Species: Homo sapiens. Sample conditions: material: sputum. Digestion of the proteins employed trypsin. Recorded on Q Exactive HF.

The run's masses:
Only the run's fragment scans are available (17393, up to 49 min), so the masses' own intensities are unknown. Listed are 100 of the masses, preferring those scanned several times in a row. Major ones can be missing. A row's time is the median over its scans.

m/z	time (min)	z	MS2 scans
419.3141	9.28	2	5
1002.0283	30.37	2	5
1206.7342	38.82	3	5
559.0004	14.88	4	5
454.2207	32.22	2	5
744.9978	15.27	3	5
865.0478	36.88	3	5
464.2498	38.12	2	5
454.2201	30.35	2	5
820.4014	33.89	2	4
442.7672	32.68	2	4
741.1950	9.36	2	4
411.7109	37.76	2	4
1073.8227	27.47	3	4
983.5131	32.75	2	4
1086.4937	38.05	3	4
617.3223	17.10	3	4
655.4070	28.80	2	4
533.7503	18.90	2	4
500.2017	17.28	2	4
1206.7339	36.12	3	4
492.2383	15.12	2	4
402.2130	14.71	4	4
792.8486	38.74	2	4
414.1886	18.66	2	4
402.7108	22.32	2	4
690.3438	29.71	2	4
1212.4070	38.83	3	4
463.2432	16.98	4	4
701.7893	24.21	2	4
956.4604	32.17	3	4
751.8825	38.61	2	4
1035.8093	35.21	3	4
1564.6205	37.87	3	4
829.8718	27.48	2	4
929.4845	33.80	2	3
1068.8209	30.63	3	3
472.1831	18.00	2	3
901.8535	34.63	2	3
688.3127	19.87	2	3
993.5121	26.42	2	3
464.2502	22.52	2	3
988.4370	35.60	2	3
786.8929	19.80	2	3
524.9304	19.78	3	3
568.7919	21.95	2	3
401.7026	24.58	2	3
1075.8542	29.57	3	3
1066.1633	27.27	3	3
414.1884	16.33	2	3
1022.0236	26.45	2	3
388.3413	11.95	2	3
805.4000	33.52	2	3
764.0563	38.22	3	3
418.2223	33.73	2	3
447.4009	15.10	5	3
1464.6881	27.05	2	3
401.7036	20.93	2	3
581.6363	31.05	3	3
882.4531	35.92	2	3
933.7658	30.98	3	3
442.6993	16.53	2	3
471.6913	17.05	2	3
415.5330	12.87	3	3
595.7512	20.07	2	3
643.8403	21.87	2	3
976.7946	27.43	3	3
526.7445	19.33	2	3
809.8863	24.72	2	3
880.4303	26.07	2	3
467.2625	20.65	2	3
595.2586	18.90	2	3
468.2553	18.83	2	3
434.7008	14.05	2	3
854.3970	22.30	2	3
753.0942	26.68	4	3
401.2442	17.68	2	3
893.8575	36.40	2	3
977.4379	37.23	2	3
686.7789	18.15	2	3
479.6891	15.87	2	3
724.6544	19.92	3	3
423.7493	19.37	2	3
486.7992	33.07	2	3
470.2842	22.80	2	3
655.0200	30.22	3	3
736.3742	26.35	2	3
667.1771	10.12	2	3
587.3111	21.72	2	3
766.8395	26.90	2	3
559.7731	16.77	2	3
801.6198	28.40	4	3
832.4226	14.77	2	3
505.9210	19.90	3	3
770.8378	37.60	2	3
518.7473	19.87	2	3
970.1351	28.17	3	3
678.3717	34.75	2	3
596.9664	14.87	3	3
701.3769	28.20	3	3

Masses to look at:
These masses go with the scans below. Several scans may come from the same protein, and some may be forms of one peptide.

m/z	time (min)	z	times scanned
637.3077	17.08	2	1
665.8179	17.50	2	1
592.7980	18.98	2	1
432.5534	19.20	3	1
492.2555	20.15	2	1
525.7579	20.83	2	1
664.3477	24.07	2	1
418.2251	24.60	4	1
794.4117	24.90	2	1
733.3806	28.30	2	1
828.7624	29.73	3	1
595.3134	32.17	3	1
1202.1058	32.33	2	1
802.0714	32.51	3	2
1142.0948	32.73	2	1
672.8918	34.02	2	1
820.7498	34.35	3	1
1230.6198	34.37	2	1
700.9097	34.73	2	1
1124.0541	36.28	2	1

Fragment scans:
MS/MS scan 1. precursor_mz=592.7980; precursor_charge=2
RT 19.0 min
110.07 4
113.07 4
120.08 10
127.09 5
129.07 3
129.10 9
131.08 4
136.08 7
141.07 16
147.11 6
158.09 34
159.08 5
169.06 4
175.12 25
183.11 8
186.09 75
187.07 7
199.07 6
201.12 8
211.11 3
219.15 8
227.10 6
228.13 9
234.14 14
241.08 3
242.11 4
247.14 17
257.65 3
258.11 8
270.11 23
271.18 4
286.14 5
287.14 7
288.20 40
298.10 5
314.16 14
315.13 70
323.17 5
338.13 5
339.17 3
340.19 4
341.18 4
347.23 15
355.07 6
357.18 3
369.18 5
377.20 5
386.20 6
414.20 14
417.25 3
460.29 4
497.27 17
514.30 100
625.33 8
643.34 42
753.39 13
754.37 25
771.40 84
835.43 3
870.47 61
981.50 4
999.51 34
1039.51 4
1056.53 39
Fragment annotation:
y4 514.30
y6 771.40
b2 186.09
b3 315.13
y7 870.47
y5 643.34
y2 288.20
y9 1056.53
y8 999.51
a2 158.09
y1 175.12
y6-NH3 754.37
y4-NH3 497.27
b4 414.20
y6-H2O 753.39
internal VQ 228.13
y5-H2O 625.33
internal QE 258.11
a3 287.14
internal GE 187.07
internal EP 227.10
y6^2 386.20
internal GE-CO 159.08
internal GEV 286.14
y6-H2O^2 377.20
y2-NH3 271.18
internal PEL 340.19
y8-H2O 981.50
internal GE-H2O 169.06
y9-NH3 1039.51
internal EVQ 357.18
b1 129.07
internal EVQ-H2O 339.17
y3 417.25
Top hit: (cam)-AGEVQEPELR
Confidence: 90%
From: Zinc-alpha-2-glycoprotein (AZGP1, P25311)

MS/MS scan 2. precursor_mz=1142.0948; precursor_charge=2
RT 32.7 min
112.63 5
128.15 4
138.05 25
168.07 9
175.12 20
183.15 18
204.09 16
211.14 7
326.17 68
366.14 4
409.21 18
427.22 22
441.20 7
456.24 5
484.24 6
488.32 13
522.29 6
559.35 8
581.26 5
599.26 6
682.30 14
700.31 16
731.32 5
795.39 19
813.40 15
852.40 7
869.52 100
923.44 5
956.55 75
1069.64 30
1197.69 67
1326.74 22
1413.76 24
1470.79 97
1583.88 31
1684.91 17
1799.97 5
Fragment annotation:
y9 869.52
y16 1470.79
y10 956.55
internal DPL 326.17
y13 1197.69
y17 1583.88
y11 1069.64
y15 1413.76
internal PLDT 427.22
y14 1326.74
y1 175.12
b8-H2O 795.39
internal PL-CO 183.15
y18 1684.91
b7 700.31
b8 813.40
b7-H2O 682.30
y4 488.32
y5 559.35
internal PL 211.14
internal DPLD 441.20
b9-H2O 852.40
b6 599.26
b5 484.24
b6-H2O 581.26
a5 456.24
Top hit: ASDPLDTLGSEGALSPGGVASLLR
Confidence: 99%
From: Complement C4-A (C4A, P0C0L4) (or a close relative)

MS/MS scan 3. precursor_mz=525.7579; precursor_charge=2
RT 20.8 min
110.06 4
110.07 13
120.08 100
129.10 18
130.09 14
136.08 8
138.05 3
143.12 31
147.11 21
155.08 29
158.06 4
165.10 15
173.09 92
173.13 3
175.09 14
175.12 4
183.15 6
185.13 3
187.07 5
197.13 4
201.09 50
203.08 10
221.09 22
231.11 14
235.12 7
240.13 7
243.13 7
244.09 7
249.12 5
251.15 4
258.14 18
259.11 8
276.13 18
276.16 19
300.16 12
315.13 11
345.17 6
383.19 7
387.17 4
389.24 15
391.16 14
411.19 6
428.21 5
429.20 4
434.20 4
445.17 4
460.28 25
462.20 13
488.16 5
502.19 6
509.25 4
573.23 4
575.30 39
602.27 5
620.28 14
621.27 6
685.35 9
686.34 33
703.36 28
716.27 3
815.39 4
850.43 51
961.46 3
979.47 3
Fragment annotation:
immonium F 120.08
a2 173.09
y7 850.43
b2 201.09
y5 575.30
y6-NH3 686.34
y6 703.36
y4 460.28
y1 147.11
y2 276.16
y2-H2O 258.14
y1-H2O 129.10
internal FQ 276.13
y3 389.24
y1-NH3 130.09
internal FQD 391.16
internal FQDA 462.20
internal DAL 300.16
internal QDA 315.13
y6-H2O 685.35
internal QD 244.09
internal LE 243.13
internal DA 187.07
internal QDAL 428.21
b5-H2O 573.23
internal DALE 429.20
y8-H2O 961.46
internal AL 185.13
y8 979.47
Top hit: AEFQDALEK
Confidence: 99%
From: Complement C4-A (C4A, P0C0L4) (or a close relative)

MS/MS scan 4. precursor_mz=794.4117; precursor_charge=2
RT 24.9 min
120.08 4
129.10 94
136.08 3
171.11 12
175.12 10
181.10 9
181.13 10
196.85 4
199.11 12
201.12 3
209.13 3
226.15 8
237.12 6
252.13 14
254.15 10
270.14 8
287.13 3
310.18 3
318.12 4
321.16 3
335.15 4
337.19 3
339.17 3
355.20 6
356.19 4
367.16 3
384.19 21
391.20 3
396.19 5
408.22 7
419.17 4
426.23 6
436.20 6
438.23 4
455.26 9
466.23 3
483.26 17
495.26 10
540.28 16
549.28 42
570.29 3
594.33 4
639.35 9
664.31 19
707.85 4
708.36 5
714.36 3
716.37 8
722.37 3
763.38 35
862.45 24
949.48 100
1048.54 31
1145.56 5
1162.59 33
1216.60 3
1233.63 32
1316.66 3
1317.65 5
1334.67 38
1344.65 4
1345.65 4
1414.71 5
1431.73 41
Fragment annotation:
y8 949.48
a1 129.10
y4 549.28
y13 1431.73
y12 1334.67
y6 763.38
y10 1162.59
y11 1233.63
y9 1048.54
y7 862.45
internal PTAN 384.19
y5 664.31
internal PTANV 483.26
b5 540.28
internal PTA-H2O 252.13
internal PT-CO 171.11
internal PT 199.11
y1 175.12
b2 254.15
b6 639.35
internal PT-H2O 181.10
a2 226.15
y13^2 716.37
internal PTA 270.14
b4-H2O 408.22
y3 436.20
b3 355.20
b4 426.23
y13-NH3^2+i 708.36
y13-NH3 1414.71
y10-NH3 1145.56
y12-NH3 1317.65
y2 335.15
y13-NH3^2 707.85
y3-NH3 419.17
y2-NH3 318.12
internal TAN 287.13
y11-NH3 1216.60
internal PTANVS 570.29
y12-H2O 1316.66
b3-H2O 337.19
Top hit: (cam)-VPTANVSVVDLTC(cam)R
Confidence: 80%
From: Glyceraldehyde-3-phosphate dehydrogenase (GAPDH, P04406), if the peptide is right

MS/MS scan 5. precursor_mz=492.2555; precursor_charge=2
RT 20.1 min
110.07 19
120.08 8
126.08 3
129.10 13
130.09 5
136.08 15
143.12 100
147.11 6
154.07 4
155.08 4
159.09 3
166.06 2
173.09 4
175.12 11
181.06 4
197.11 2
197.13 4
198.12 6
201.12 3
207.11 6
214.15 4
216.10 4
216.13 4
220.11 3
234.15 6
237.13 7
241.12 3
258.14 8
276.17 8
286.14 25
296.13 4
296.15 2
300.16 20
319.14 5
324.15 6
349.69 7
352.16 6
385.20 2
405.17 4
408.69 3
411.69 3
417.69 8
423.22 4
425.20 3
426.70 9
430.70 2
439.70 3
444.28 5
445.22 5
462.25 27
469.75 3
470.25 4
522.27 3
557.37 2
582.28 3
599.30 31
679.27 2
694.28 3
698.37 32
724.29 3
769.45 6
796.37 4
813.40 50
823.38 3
Fragment annotation:
a1 143.12
y6 813.40
y5 698.37
y4 599.30
y3 462.25
b2 286.14
y4^2 300.16
immonium H 110.07
y1 175.12
y2 276.17
a2 258.14
y5^2 349.69
internal VH 237.13
internal DVH 352.16
internal HW 324.15
y3-NH3 445.22
internal VHW 423.22
y6-NH3 796.37
immonium W 159.09
y4-NH3 582.28
b4 522.27
b3 385.20
internal HW-CO 296.15
Top hit: (cam)-IDVHWTR
Confidence: 85%
From: Zinc-alpha-2-glycoprotein (AZGP1, P25311)

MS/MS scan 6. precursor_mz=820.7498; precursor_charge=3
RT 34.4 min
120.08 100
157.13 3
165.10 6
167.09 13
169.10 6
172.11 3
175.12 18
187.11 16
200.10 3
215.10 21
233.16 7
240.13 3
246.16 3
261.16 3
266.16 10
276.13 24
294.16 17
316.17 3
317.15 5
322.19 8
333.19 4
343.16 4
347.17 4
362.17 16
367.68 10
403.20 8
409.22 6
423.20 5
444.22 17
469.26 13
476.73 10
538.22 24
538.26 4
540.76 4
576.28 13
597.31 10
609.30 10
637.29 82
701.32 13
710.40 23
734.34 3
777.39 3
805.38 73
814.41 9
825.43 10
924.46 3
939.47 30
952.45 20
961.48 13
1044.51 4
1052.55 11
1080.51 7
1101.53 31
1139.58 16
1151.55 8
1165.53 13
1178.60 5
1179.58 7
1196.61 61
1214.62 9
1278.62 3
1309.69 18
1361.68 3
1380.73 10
Fragment annotation:
immonium F 120.08
b5 637.29
b7 805.38
y10 1196.61
y7 939.47
b4 538.22
internal FQ 276.13
y5 710.40
internal DV 215.10
b8 952.45
y11 1309.69
y1 175.12
internal PAFQ 444.22
b2 294.16
y9 1139.58
internal DV-CO 187.11
a1 167.09
b10^2 576.28
y3 469.26
y8 1052.55
a2 266.16
b8^2 476.73
b6^2 367.68
y12 1380.73
y4 597.31
y6 825.43
a5 609.30
b10 1151.55
b7^2 403.20
y2 322.19
y10-NH3 1179.58
b9 1080.51
internal PA 169.10
b3 423.20
y10-H2O 1178.60
b9^2 540.76
internal AFQ 347.17
internal LND 343.16
b6 734.34
internal PAF 316.17
internal QA 200.10
a8 924.46
internal QA-CO 172.11
a7 777.39
Top hit: (cam)-HVEDVPAFQALGSLNDLQFFR
Confidence: 40%
Not ruled out: H(cam)VEDVPAFQALGSLNDLQFFR (30%)
Positional isomers that this scan does not fully resolve.
From: Zinc-alpha-2-glycoprotein (AZGP1, P25311), if the peptide is right

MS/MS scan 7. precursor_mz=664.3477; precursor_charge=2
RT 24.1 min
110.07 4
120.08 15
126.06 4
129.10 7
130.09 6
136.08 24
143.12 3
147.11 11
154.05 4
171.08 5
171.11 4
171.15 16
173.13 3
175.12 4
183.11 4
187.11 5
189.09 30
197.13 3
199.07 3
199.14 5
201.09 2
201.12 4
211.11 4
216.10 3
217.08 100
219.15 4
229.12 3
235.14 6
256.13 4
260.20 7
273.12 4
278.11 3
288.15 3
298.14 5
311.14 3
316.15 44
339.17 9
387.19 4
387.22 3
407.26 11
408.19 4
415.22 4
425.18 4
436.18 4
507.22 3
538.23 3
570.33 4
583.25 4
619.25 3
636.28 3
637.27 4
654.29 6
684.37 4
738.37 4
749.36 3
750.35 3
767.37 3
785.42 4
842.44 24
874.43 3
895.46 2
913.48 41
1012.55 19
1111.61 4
Fragment annotation:
b2 217.08
b3 316.15
y8 913.48
a2 189.09
immonium Y 136.08
y7 842.44
y9 1012.55
internal VV-CO 171.15
immonium F 120.08
y3 407.26
y1 147.11
y2 260.20
y1-H2O 129.10
y1-NH3 130.09
internal VV 199.14
b3-H2O 298.14
b4 415.22
y10 1111.61
internal Q(deam)V-CO 201.12
internal GTNY 436.18
y4 570.33
internal GTN 273.12
internal NYF 425.18
internal VA 171.11
y5 684.37
y6 785.42
a4 387.22
internal TN 216.10
a3 288.15
b2-H2O 199.07
internal YF 311.14
internal NY 278.11
internal VA-CO 143.12
internal Q(deam)V 229.12
y8-H2O 895.46
Top hit: SQ(deam)VVAGTNYFIK
Confidence: 98%
From: Cystatin-B (CSTB, P04080)

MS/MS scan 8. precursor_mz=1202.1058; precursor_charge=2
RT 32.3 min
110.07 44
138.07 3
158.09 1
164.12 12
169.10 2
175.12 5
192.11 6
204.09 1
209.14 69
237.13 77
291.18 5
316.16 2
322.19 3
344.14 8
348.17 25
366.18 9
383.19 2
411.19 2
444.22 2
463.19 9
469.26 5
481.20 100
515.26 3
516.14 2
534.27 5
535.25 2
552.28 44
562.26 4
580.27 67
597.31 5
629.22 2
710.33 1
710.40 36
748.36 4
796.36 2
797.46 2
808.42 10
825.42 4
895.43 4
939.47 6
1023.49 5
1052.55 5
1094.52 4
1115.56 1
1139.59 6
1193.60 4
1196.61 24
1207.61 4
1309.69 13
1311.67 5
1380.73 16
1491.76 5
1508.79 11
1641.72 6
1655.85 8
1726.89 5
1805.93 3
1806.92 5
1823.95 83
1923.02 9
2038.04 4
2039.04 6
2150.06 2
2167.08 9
Fragment annotation:
b4 481.20
y16 1823.95
b2 237.13
a2 209.14
b5 580.27
a5 552.28
immonium H 110.07
y5 710.40
b3-H2O 348.17
y10 1196.61
y12 1380.73
y11 1309.69
y13 1508.79
b4-H2O 463.19
y17 1923.02
b3 366.18
y19 2167.08
y14 1655.85
internal VED 344.14
y9 1139.59
y18+i 2039.04
y7 939.47
y1 175.12
y15 1726.89
y3 469.26
b9 1023.49
y8 1052.55
y16-H2O+i 1806.92
y13-NH3 1491.76
y4 597.31
y18 2038.04
b8 895.43
b5-H2O 562.26
y6 825.42
b11 1207.61
parent-NH3^2 1193.60
b10 1094.52
b7 748.36
y2 322.19
internal PAFQA 515.26
y16-H2O 1805.93
internal PAFQ 444.22
y19-NH3 2150.06
internal DVPA 383.19
internal PA 169.10
internal PAF 316.16
y1-NH3 158.09
Top hit: HVEDVPAFQALGSLNDLQFFR
Confidence: 99%
From: Zinc-alpha-2-glycoprotein (AZGP1, P25311)

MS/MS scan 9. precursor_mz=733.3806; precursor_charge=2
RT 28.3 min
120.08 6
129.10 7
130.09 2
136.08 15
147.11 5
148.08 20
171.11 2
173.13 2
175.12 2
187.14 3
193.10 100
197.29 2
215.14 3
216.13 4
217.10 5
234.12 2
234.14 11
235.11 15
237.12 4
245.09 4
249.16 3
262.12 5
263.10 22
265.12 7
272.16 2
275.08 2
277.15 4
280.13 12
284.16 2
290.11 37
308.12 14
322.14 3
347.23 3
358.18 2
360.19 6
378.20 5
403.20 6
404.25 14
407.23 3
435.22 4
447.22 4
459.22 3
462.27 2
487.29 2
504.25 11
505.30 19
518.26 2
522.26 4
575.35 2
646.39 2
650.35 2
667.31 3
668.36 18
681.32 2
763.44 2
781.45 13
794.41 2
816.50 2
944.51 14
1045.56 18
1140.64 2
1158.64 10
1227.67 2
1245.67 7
Fragment annotation:
a1 193.10
b2-H2O 290.11
y5 505.30
y6 668.36
y9 1045.56
immonium Y 136.08
y8 944.51
y4 404.25
b2 308.12
y7 781.45
a2 280.13
y2 234.14
b4-H2O 504.25
y10 1158.64
y1-H2O 129.10
internal TY 265.12
y11 1245.67
b3-H2O 403.20
internal LTY-H2O 360.19
internal LTY 378.20
y1 147.11
internal IYTG 435.22
b4 522.26
internal TY-CO 237.12
internal YI 277.15
y2-H2O 216.13
internal LT 215.14
internal YI-CO 249.16
y3 347.23
internal YTG 322.14
b5-H2O 667.31
internal LT-CO 187.14
y6-H2O 650.35
y1-NH3 130.09
y10-H2O 1140.64
y11-H2O 1227.67
y5-H2O 487.29
y7-H2O 763.44
internal TGL 272.16
internal GL 171.11
Top hit: (cam)-YSLTYIYTGLSK
Confidence: 85%
From: Zinc-alpha-2-glycoprotein (AZGP1, P25311)

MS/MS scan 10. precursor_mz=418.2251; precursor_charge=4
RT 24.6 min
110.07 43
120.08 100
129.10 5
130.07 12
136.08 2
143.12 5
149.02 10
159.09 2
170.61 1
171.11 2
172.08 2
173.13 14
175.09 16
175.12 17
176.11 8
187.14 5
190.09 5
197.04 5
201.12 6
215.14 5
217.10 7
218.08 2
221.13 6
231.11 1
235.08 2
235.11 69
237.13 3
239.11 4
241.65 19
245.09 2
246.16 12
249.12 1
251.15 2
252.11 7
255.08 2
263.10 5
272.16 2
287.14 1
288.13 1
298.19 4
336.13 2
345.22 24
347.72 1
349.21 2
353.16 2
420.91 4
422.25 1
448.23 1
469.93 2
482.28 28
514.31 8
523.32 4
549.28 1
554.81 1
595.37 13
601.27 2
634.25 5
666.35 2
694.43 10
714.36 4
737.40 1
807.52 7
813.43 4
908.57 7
Fragment annotation:
immonium F 120.08
a2 235.11
immonium H 110.07
y4 482.28
y3 345.22
y4^2 241.65
y1 175.12
y5 595.37
y2 246.16
y6 694.43
y9-H2O^2 514.31
y7 807.52
y8 908.57
internal NH 252.11
internal FT-CO 221.13
internal TL-CO 187.14
b2 263.10
internal VA-CO 143.12
internal TL 215.14
y11^3 420.91
internal HT 239.11
y5^2 298.19
y9^2 523.32
internal HV 237.13
y9^3 349.21
b2-H2O 245.09
y12^3 469.93
internal LH 251.15
internal VA 171.11
internal TNH 353.16
y6^2 347.72
internal FT-H2O 231.11
internal FT 249.12
Top hit: DFFTNHTLVLHVAR
Confidence: 99%
From: Protein-arginine deiminase type-4 (PADI4, Q9UM07)

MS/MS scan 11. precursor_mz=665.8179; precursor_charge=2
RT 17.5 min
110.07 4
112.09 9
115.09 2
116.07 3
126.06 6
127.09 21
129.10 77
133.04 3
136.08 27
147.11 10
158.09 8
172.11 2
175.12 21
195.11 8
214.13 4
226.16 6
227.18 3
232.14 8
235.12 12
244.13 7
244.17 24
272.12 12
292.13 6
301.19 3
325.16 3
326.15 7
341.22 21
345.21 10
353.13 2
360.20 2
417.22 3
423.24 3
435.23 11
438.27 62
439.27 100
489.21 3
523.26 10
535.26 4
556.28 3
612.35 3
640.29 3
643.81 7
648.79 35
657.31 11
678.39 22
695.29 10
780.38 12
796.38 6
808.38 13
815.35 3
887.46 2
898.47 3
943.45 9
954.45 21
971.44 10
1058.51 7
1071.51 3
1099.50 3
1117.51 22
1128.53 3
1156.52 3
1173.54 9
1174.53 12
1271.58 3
Fragment annotation:
immonium Y 136.08
y9 1117.51
y8 954.45
y1 175.12
b6 808.38
a6 780.38
parent-NH3^2 657.31
y4 523.26
b7 971.44
b5 695.29
immonium R-NH3 112.09
a7 943.45
y1-NH3 158.09
y2 232.14
y6 796.38
b4 535.26
b1 214.13
immonium C(cam) 133.04
b9 1156.52
a9 1128.53
b8 1099.50
a8 1071.51
y3 360.20
Top hit: (cam)-RYGTC(cam)IYQGR
Confidence: 85%
From: Neutrophil defensin 3 (DEFA3, P59666) (or a close relative)

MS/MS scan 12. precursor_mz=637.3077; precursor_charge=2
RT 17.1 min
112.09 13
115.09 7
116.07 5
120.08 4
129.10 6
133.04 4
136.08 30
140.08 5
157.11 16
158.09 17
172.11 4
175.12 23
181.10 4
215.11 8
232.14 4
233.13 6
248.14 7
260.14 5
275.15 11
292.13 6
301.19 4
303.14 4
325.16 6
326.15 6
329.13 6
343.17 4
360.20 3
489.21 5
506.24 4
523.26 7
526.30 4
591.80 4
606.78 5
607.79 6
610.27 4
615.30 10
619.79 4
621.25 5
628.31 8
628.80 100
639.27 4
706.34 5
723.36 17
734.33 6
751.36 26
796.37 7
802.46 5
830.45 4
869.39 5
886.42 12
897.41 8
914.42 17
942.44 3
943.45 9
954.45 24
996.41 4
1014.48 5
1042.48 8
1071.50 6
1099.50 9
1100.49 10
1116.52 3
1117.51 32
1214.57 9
Relative to scan 11, this peptide measures about 57.02 Da lighter. Recurring here: that scan's y1, y2, y3, y4, y6, y8 and y9. Shifted by that mass: scan 11's b6 to 751.36, b7 to 914.42, b8 to 1042.48, b9 to 1099.50.
Fragment annotation:
parent-NH3^2 628.80
y9 1117.51
immonium Y 136.08
b6 751.36
y8 954.45
y1 175.12
b7 914.42
a6 723.36
y1-NH3 158.09
y1-H2O 157.11
immonium R-NH3 112.09
a7 886.42
y9-NH3 1100.49
b9 1099.50
b8 1042.48
y2-NH3 215.11
parent-H2O^2 628.31
y6 796.37
y4 523.26
b6-NH3 734.33
a9 1071.50
internal YQ 292.13
b5-NH3 621.25
a8 1014.48
b2-NH3 303.14
y3-NH3 343.17
immonium C(cam) 133.04
y2 232.14
y4-NH3 506.24
y3 360.20
Top hit: RYGTC(cam)IYQGR
Confidence: 99%
From: Neutrophil defensin 3 (DEFA3, P59666) (or a close relative)

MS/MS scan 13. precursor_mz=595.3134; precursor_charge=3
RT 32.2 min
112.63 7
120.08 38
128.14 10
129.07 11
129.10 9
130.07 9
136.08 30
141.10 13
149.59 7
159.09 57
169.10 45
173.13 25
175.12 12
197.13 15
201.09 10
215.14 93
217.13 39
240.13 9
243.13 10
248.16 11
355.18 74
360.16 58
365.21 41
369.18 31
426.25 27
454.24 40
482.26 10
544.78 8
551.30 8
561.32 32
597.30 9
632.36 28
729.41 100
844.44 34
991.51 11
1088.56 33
Fragment annotation:
y7 729.41
a2 215.14
internal PAW 355.18
internal PFD 360.16
immonium W 159.09
internal PA 169.10
y7^2 365.21
internal PAWV 454.24
immonium F 120.08
y8 844.44
y10 1088.56
y5 561.32
internal PAAQ(deam) 369.18
y6 632.36
internal VP 197.13
internal PA-CO 141.10
y9 991.51
y2 248.16
internal PAAQ(deam)I 482.26
internal AQ(deam) 201.09
b2 243.13
y1-H2O 129.10
b5 597.30
internal PAA 240.13
y10^2 544.78
internal PAWVP 551.30
Top hit: EIPAWVPFDPAAQ(deam)ITK
Confidence: 95%
From: Zinc-alpha-2-glycoprotein (AZGP1, P25311)

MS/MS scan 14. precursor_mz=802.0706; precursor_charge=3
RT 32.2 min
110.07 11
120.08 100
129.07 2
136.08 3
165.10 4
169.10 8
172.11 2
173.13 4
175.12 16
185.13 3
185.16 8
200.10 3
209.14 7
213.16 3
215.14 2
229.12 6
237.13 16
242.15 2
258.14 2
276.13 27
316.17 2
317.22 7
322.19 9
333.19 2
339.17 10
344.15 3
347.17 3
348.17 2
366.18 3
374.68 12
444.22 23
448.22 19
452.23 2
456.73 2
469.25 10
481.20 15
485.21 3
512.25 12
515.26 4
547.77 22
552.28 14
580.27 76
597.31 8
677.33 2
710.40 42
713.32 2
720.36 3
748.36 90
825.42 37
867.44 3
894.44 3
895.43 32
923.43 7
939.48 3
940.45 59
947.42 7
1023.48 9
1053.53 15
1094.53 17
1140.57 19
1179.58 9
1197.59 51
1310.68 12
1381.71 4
Relative to scan 8, this peptide measures about 0.99 Da heavier. Shared peaks include that scan's b9, b10, y1, y2, y3, y4, y5 and y6. Shifted by that mass: that scan's y7 to 940.45, y8 to 1053.53, y9 to 1140.57, y10 to 1197.59, y11 to 1310.68.
Fragment annotation:
immonium F 120.08
b7 748.36
b5 580.27
y7 940.45
y10 1197.59
y5 710.40
y6 825.42
b8 895.43
internal FQ 276.13
internal PAFQ 444.22
b10^2 547.77
y9 1140.57
b8^2 448.22
b10 1094.53
b2 237.13
y1 175.12
b4 481.20
y8 1053.53
a5 552.28
b7^2 374.68
b9^2 512.25
y11 1310.68
immonium H 110.07
y3 469.25
b6^2 339.17
b9 1023.48
y10-H2O 1179.58
y2 322.19
y4 597.31
internal PA 169.10
y7-NH3 923.43
a2 209.14
internal VE 229.12
y12 1381.71
internal PAFQA 515.26
internal QA 200.10
internal VED 344.15
b3 366.18
a8 867.44
internal AL 185.13
internal AFQ 347.17
internal LGS 258.14
b6 677.33
y3-NH3 452.23
b3-H2O 348.17
internal QA-CO 172.11
internal LQ 242.15
internal PAF 316.17
Top hit: HVEDVPAFQALGSLN(deam)DLQFFR
Confidence: 99%
From: Zinc-alpha-2-glycoprotein (AZGP1, P25311)

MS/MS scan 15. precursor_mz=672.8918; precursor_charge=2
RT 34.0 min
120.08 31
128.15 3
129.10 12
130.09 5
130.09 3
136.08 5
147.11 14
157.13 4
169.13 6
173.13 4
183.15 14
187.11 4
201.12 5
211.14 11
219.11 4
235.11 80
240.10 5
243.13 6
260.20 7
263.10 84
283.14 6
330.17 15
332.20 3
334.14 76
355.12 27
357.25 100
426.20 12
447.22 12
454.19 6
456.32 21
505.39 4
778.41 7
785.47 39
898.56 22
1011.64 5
Fragment annotation:
y3 357.25
b2 263.10
a2 235.11
b3 334.14
y7 785.47
immonium F 120.08
y8 898.56
y4 456.32
internal SLQ(deam) 330.17
internal PL-CO 183.15
y1 147.11
y1-H2O 129.10
b4 447.22
internal PL 211.14
y2 260.20
internal LQ(deam) 243.13
y1-NH3 130.09
internal LS 201.12
y9 1011.64
internal FA 219.11
internal LS-CO 173.13
internal FAL 332.20
Top hit: DFALLSLQ(deam)VPLK
Confidence: 95%
From: Complement C4-A (C4A, P0C0L4) (or a close relative)

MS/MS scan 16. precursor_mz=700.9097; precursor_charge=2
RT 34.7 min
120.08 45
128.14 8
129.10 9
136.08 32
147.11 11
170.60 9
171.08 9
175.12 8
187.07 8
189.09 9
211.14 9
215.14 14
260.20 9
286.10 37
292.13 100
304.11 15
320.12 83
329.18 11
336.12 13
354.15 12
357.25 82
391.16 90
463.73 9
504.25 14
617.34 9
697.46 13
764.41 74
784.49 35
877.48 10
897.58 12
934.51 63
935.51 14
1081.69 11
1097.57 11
Compared with scan 15, this peptide measures about 56.04 Da heavier. Recurring here: that scan's y1, y2 and y3.
Fragment annotation:
a2 292.13
b3 391.16
b2 320.12
y3 357.25
immonium F 120.08
y7 784.49
b4 504.25
y6 697.46
y8 897.58
internal SLQ 329.18
y1 147.11
y10 1081.69
y1-H2O 129.10
b5 617.34
internal PL 211.14
y2 260.20
Top hit: (cam)-DFALLSLQVPLK
Confidence: 65%
Not ruled out: D(cam)FALLSLQVPLK (5%)
Positional isomers that this scan does not fully resolve.
From: Complement C4-A (C4A, P0C0L4) (or a close relative), if the peptide is right

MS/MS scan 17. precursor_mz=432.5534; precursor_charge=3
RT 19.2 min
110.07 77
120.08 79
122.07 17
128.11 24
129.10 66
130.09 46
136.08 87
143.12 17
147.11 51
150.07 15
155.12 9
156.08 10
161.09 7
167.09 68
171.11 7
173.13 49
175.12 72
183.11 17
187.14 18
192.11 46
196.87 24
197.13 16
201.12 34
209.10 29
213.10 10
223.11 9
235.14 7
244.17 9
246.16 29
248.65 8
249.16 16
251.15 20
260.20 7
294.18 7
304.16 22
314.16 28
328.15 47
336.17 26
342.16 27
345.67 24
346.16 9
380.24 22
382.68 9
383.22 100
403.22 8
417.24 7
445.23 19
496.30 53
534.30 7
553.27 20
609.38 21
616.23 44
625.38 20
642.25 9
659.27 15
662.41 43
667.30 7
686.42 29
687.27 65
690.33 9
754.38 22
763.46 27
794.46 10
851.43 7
Fragment annotation:
y3 383.22
immonium F 120.08
immonium H 110.07
y1 175.12
a1 167.09
b6 687.27
y4 496.30
y3^2 192.11
b5 616.23
y2 246.16
internal HA 209.10
a2 314.16
b2 342.16
y5 609.38
internal IH 251.15
a6 659.27
y8 794.46
y4^2 248.65
Top hit: H(cam)FC(cam)GGALIHAR
Confidence: 45%
Not ruled out: (cam)-HFC(cam)GGALIHAR (25%)
Positional isomers that this scan does not fully resolve.
From: Azurocidin (AZU1, P20160), if the peptide is right

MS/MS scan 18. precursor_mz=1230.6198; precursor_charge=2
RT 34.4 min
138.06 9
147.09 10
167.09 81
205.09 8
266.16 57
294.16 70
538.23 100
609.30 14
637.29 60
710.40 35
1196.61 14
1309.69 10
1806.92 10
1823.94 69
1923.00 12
Fragment annotation:
b4 538.23
a1 167.09
b2 294.16
y16 1823.94
b5 637.29
a2 266.16
y5 710.40
y10 1196.61
a5 609.30
y17 1923.00
y16-NH3 1806.92
y11 1309.69
Top hit: (cam)-HVEDVPAFQALGSLNDLQFFR
Confidence: 30%
Not ruled out: H(cam)VEDVPAFQALGSLNDLQFFR (5%)
Positional isomers that this scan does not fully resolve.
From: Zinc-alpha-2-glycoprotein (AZGP1, P25311), if the peptide is right

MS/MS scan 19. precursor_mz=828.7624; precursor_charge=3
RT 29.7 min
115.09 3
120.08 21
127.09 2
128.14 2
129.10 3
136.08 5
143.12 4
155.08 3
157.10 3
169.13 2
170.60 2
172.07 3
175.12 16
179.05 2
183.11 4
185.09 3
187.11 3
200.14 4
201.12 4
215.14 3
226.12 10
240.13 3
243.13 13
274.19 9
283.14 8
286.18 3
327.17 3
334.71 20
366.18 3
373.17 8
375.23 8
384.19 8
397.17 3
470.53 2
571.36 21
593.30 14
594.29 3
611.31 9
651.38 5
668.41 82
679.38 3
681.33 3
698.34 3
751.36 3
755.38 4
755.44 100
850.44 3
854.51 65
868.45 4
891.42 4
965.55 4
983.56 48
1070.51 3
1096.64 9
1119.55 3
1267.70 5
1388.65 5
Fragment annotation:
y7 755.44
y6 668.41
y8 854.51
y9 983.56
y5 571.36
immonium F 120.08
y6^2 334.71
y1 175.12
b7-H2O 593.30
internal LE 243.13
internal PQ 226.12
y2 274.19
y10 1096.64
b7 611.31
b3 283.14
internal SGLD 373.17
b4 384.19
y3 375.23
y6-NH3 651.38
b15 1388.65
y12 1267.70
internal IS 201.12
y9-H2O 965.55
internal IS-H2O 183.11
b10 868.45
b8 698.34
b4-H2O 366.18
internal SP-CO 157.10
b10-H2O 850.44
b7-NH3 594.29
b2 155.08
internal PQT 327.17
y5^2 286.18
internal LE-CO 215.14
internal VS 187.11
internal GN 172.07
b12 1070.51
internal SP 185.09
a2 127.09
Top hit: GPQTGGISGLDSFGNLEVSPPVTVR
Confidence: 99%
From: Protein-arginine deiminase type-4 (PADI4, Q9UM07)

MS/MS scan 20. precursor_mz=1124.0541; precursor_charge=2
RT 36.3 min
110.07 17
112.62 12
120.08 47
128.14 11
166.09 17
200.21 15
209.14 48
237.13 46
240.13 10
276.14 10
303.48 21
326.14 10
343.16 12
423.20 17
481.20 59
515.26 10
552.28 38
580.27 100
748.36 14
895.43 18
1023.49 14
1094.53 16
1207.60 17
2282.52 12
Relative to scan 8, the neutral mass is about 156.10 Da lighter. Shared peaks include scan 8's b2, b4, b5, b7, b8, b9, b10 and b11. Moved by the same mass: scan 8's y2 to 166.09 (y1 here).
Fragment annotation:
b5 580.27
b4 481.20
a2 209.14
immonium F 120.08
b2 237.13
a5 552.28
b8 895.43
immonium H 110.07
y3-H2O 423.20
b11 1207.60
y1 166.09
b10 1094.53
b7 748.36
b9 1023.49
internal LND 343.16
internal PAFQA 515.26
internal FQ 276.14
Top hit: HVEDVPAFQALGSLNDLQFF
Confidence: 90%
From: Zinc-alpha-2-glycoprotein (AZGP1, P25311)

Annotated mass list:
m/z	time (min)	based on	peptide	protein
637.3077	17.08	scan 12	RYGTC(cam)IYQGR	DEFA3 (or a close relative)
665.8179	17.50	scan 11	(cam)-RYGTC(cam)IYQGR	DEFA3 (or a close relative)
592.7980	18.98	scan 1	(cam)-AGEVQEPELR	AZGP1
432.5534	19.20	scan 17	H(cam)FC(cam)GGALIHAR (only a guess)	AZU1, if the peptide is right
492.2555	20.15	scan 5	(cam)-IDVHWTR	AZGP1
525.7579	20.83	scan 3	AEFQDALEK	C4A (or a close relative)
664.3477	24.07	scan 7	SQ(deam)VVAGTNYFIK	CSTB
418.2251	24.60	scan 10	DFFTNHTLVLHVAR	PADI4
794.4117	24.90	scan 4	(cam)-VPTANVSVVDLTC(cam)R (uncertain)	GAPDH, if the peptide is right
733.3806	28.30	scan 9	(cam)-YSLTYIYTGLSK	AZGP1
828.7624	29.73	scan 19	GPQTGGISGLDSFGNLEVSPPVTVR	PADI4
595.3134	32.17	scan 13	EIPAWVPFDPAAQ(deam)ITK	AZGP1
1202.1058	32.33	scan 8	HVEDVPAFQALGSLNDLQFFR	AZGP1
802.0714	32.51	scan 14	HVEDVPAFQALGSLN(deam)DLQFFR	AZGP1
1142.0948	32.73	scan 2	ASDPLDTLGSEGALSPGGVASLLR	C4A (or a close relative)
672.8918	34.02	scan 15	DFALLSLQ(deam)VPLK	C4A (or a close relative)
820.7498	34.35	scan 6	(cam)-HVEDVPAFQALGSLNDLQFFR (only a guess)	AZGP1, if the peptide is right
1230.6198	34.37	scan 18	(cam)-HVEDVPAFQALGSLNDLQFFR (only a guess)	AZGP1, if the peptide is right
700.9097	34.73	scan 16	(cam)-DFALLSLQVPLK (uncertain)	C4A (or a close relative), if the peptide is right
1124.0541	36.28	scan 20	HVEDVPAFQALGSLNDLQFF	AZGP1

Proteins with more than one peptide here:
- Scans 1, 5, 8, 9, 13, 14 and 20: 6 peptides of Zinc-alpha-2-glycoprotein (AZGP1, P25311). These scans cover residues 28-60, 150-165 and 235-251 of its 298 residues. Scans 6 and 18 may belong here too.
- Scans 2, 3 and 15: 3 peptides of Complement C4-A (C4A, P0C0L4). These scans cover residues 81-92, 317-325 and 982-1005 of its 1744 residues. Each could also come from a close relative. Scan 16 may belong here too.
- Scans 10 and 19: 2 peptides of Protein-arginine deiminase type-4 (PADI4, Q9UM07). These scans cover residues 192-205 and 395-419 of its 663 residues.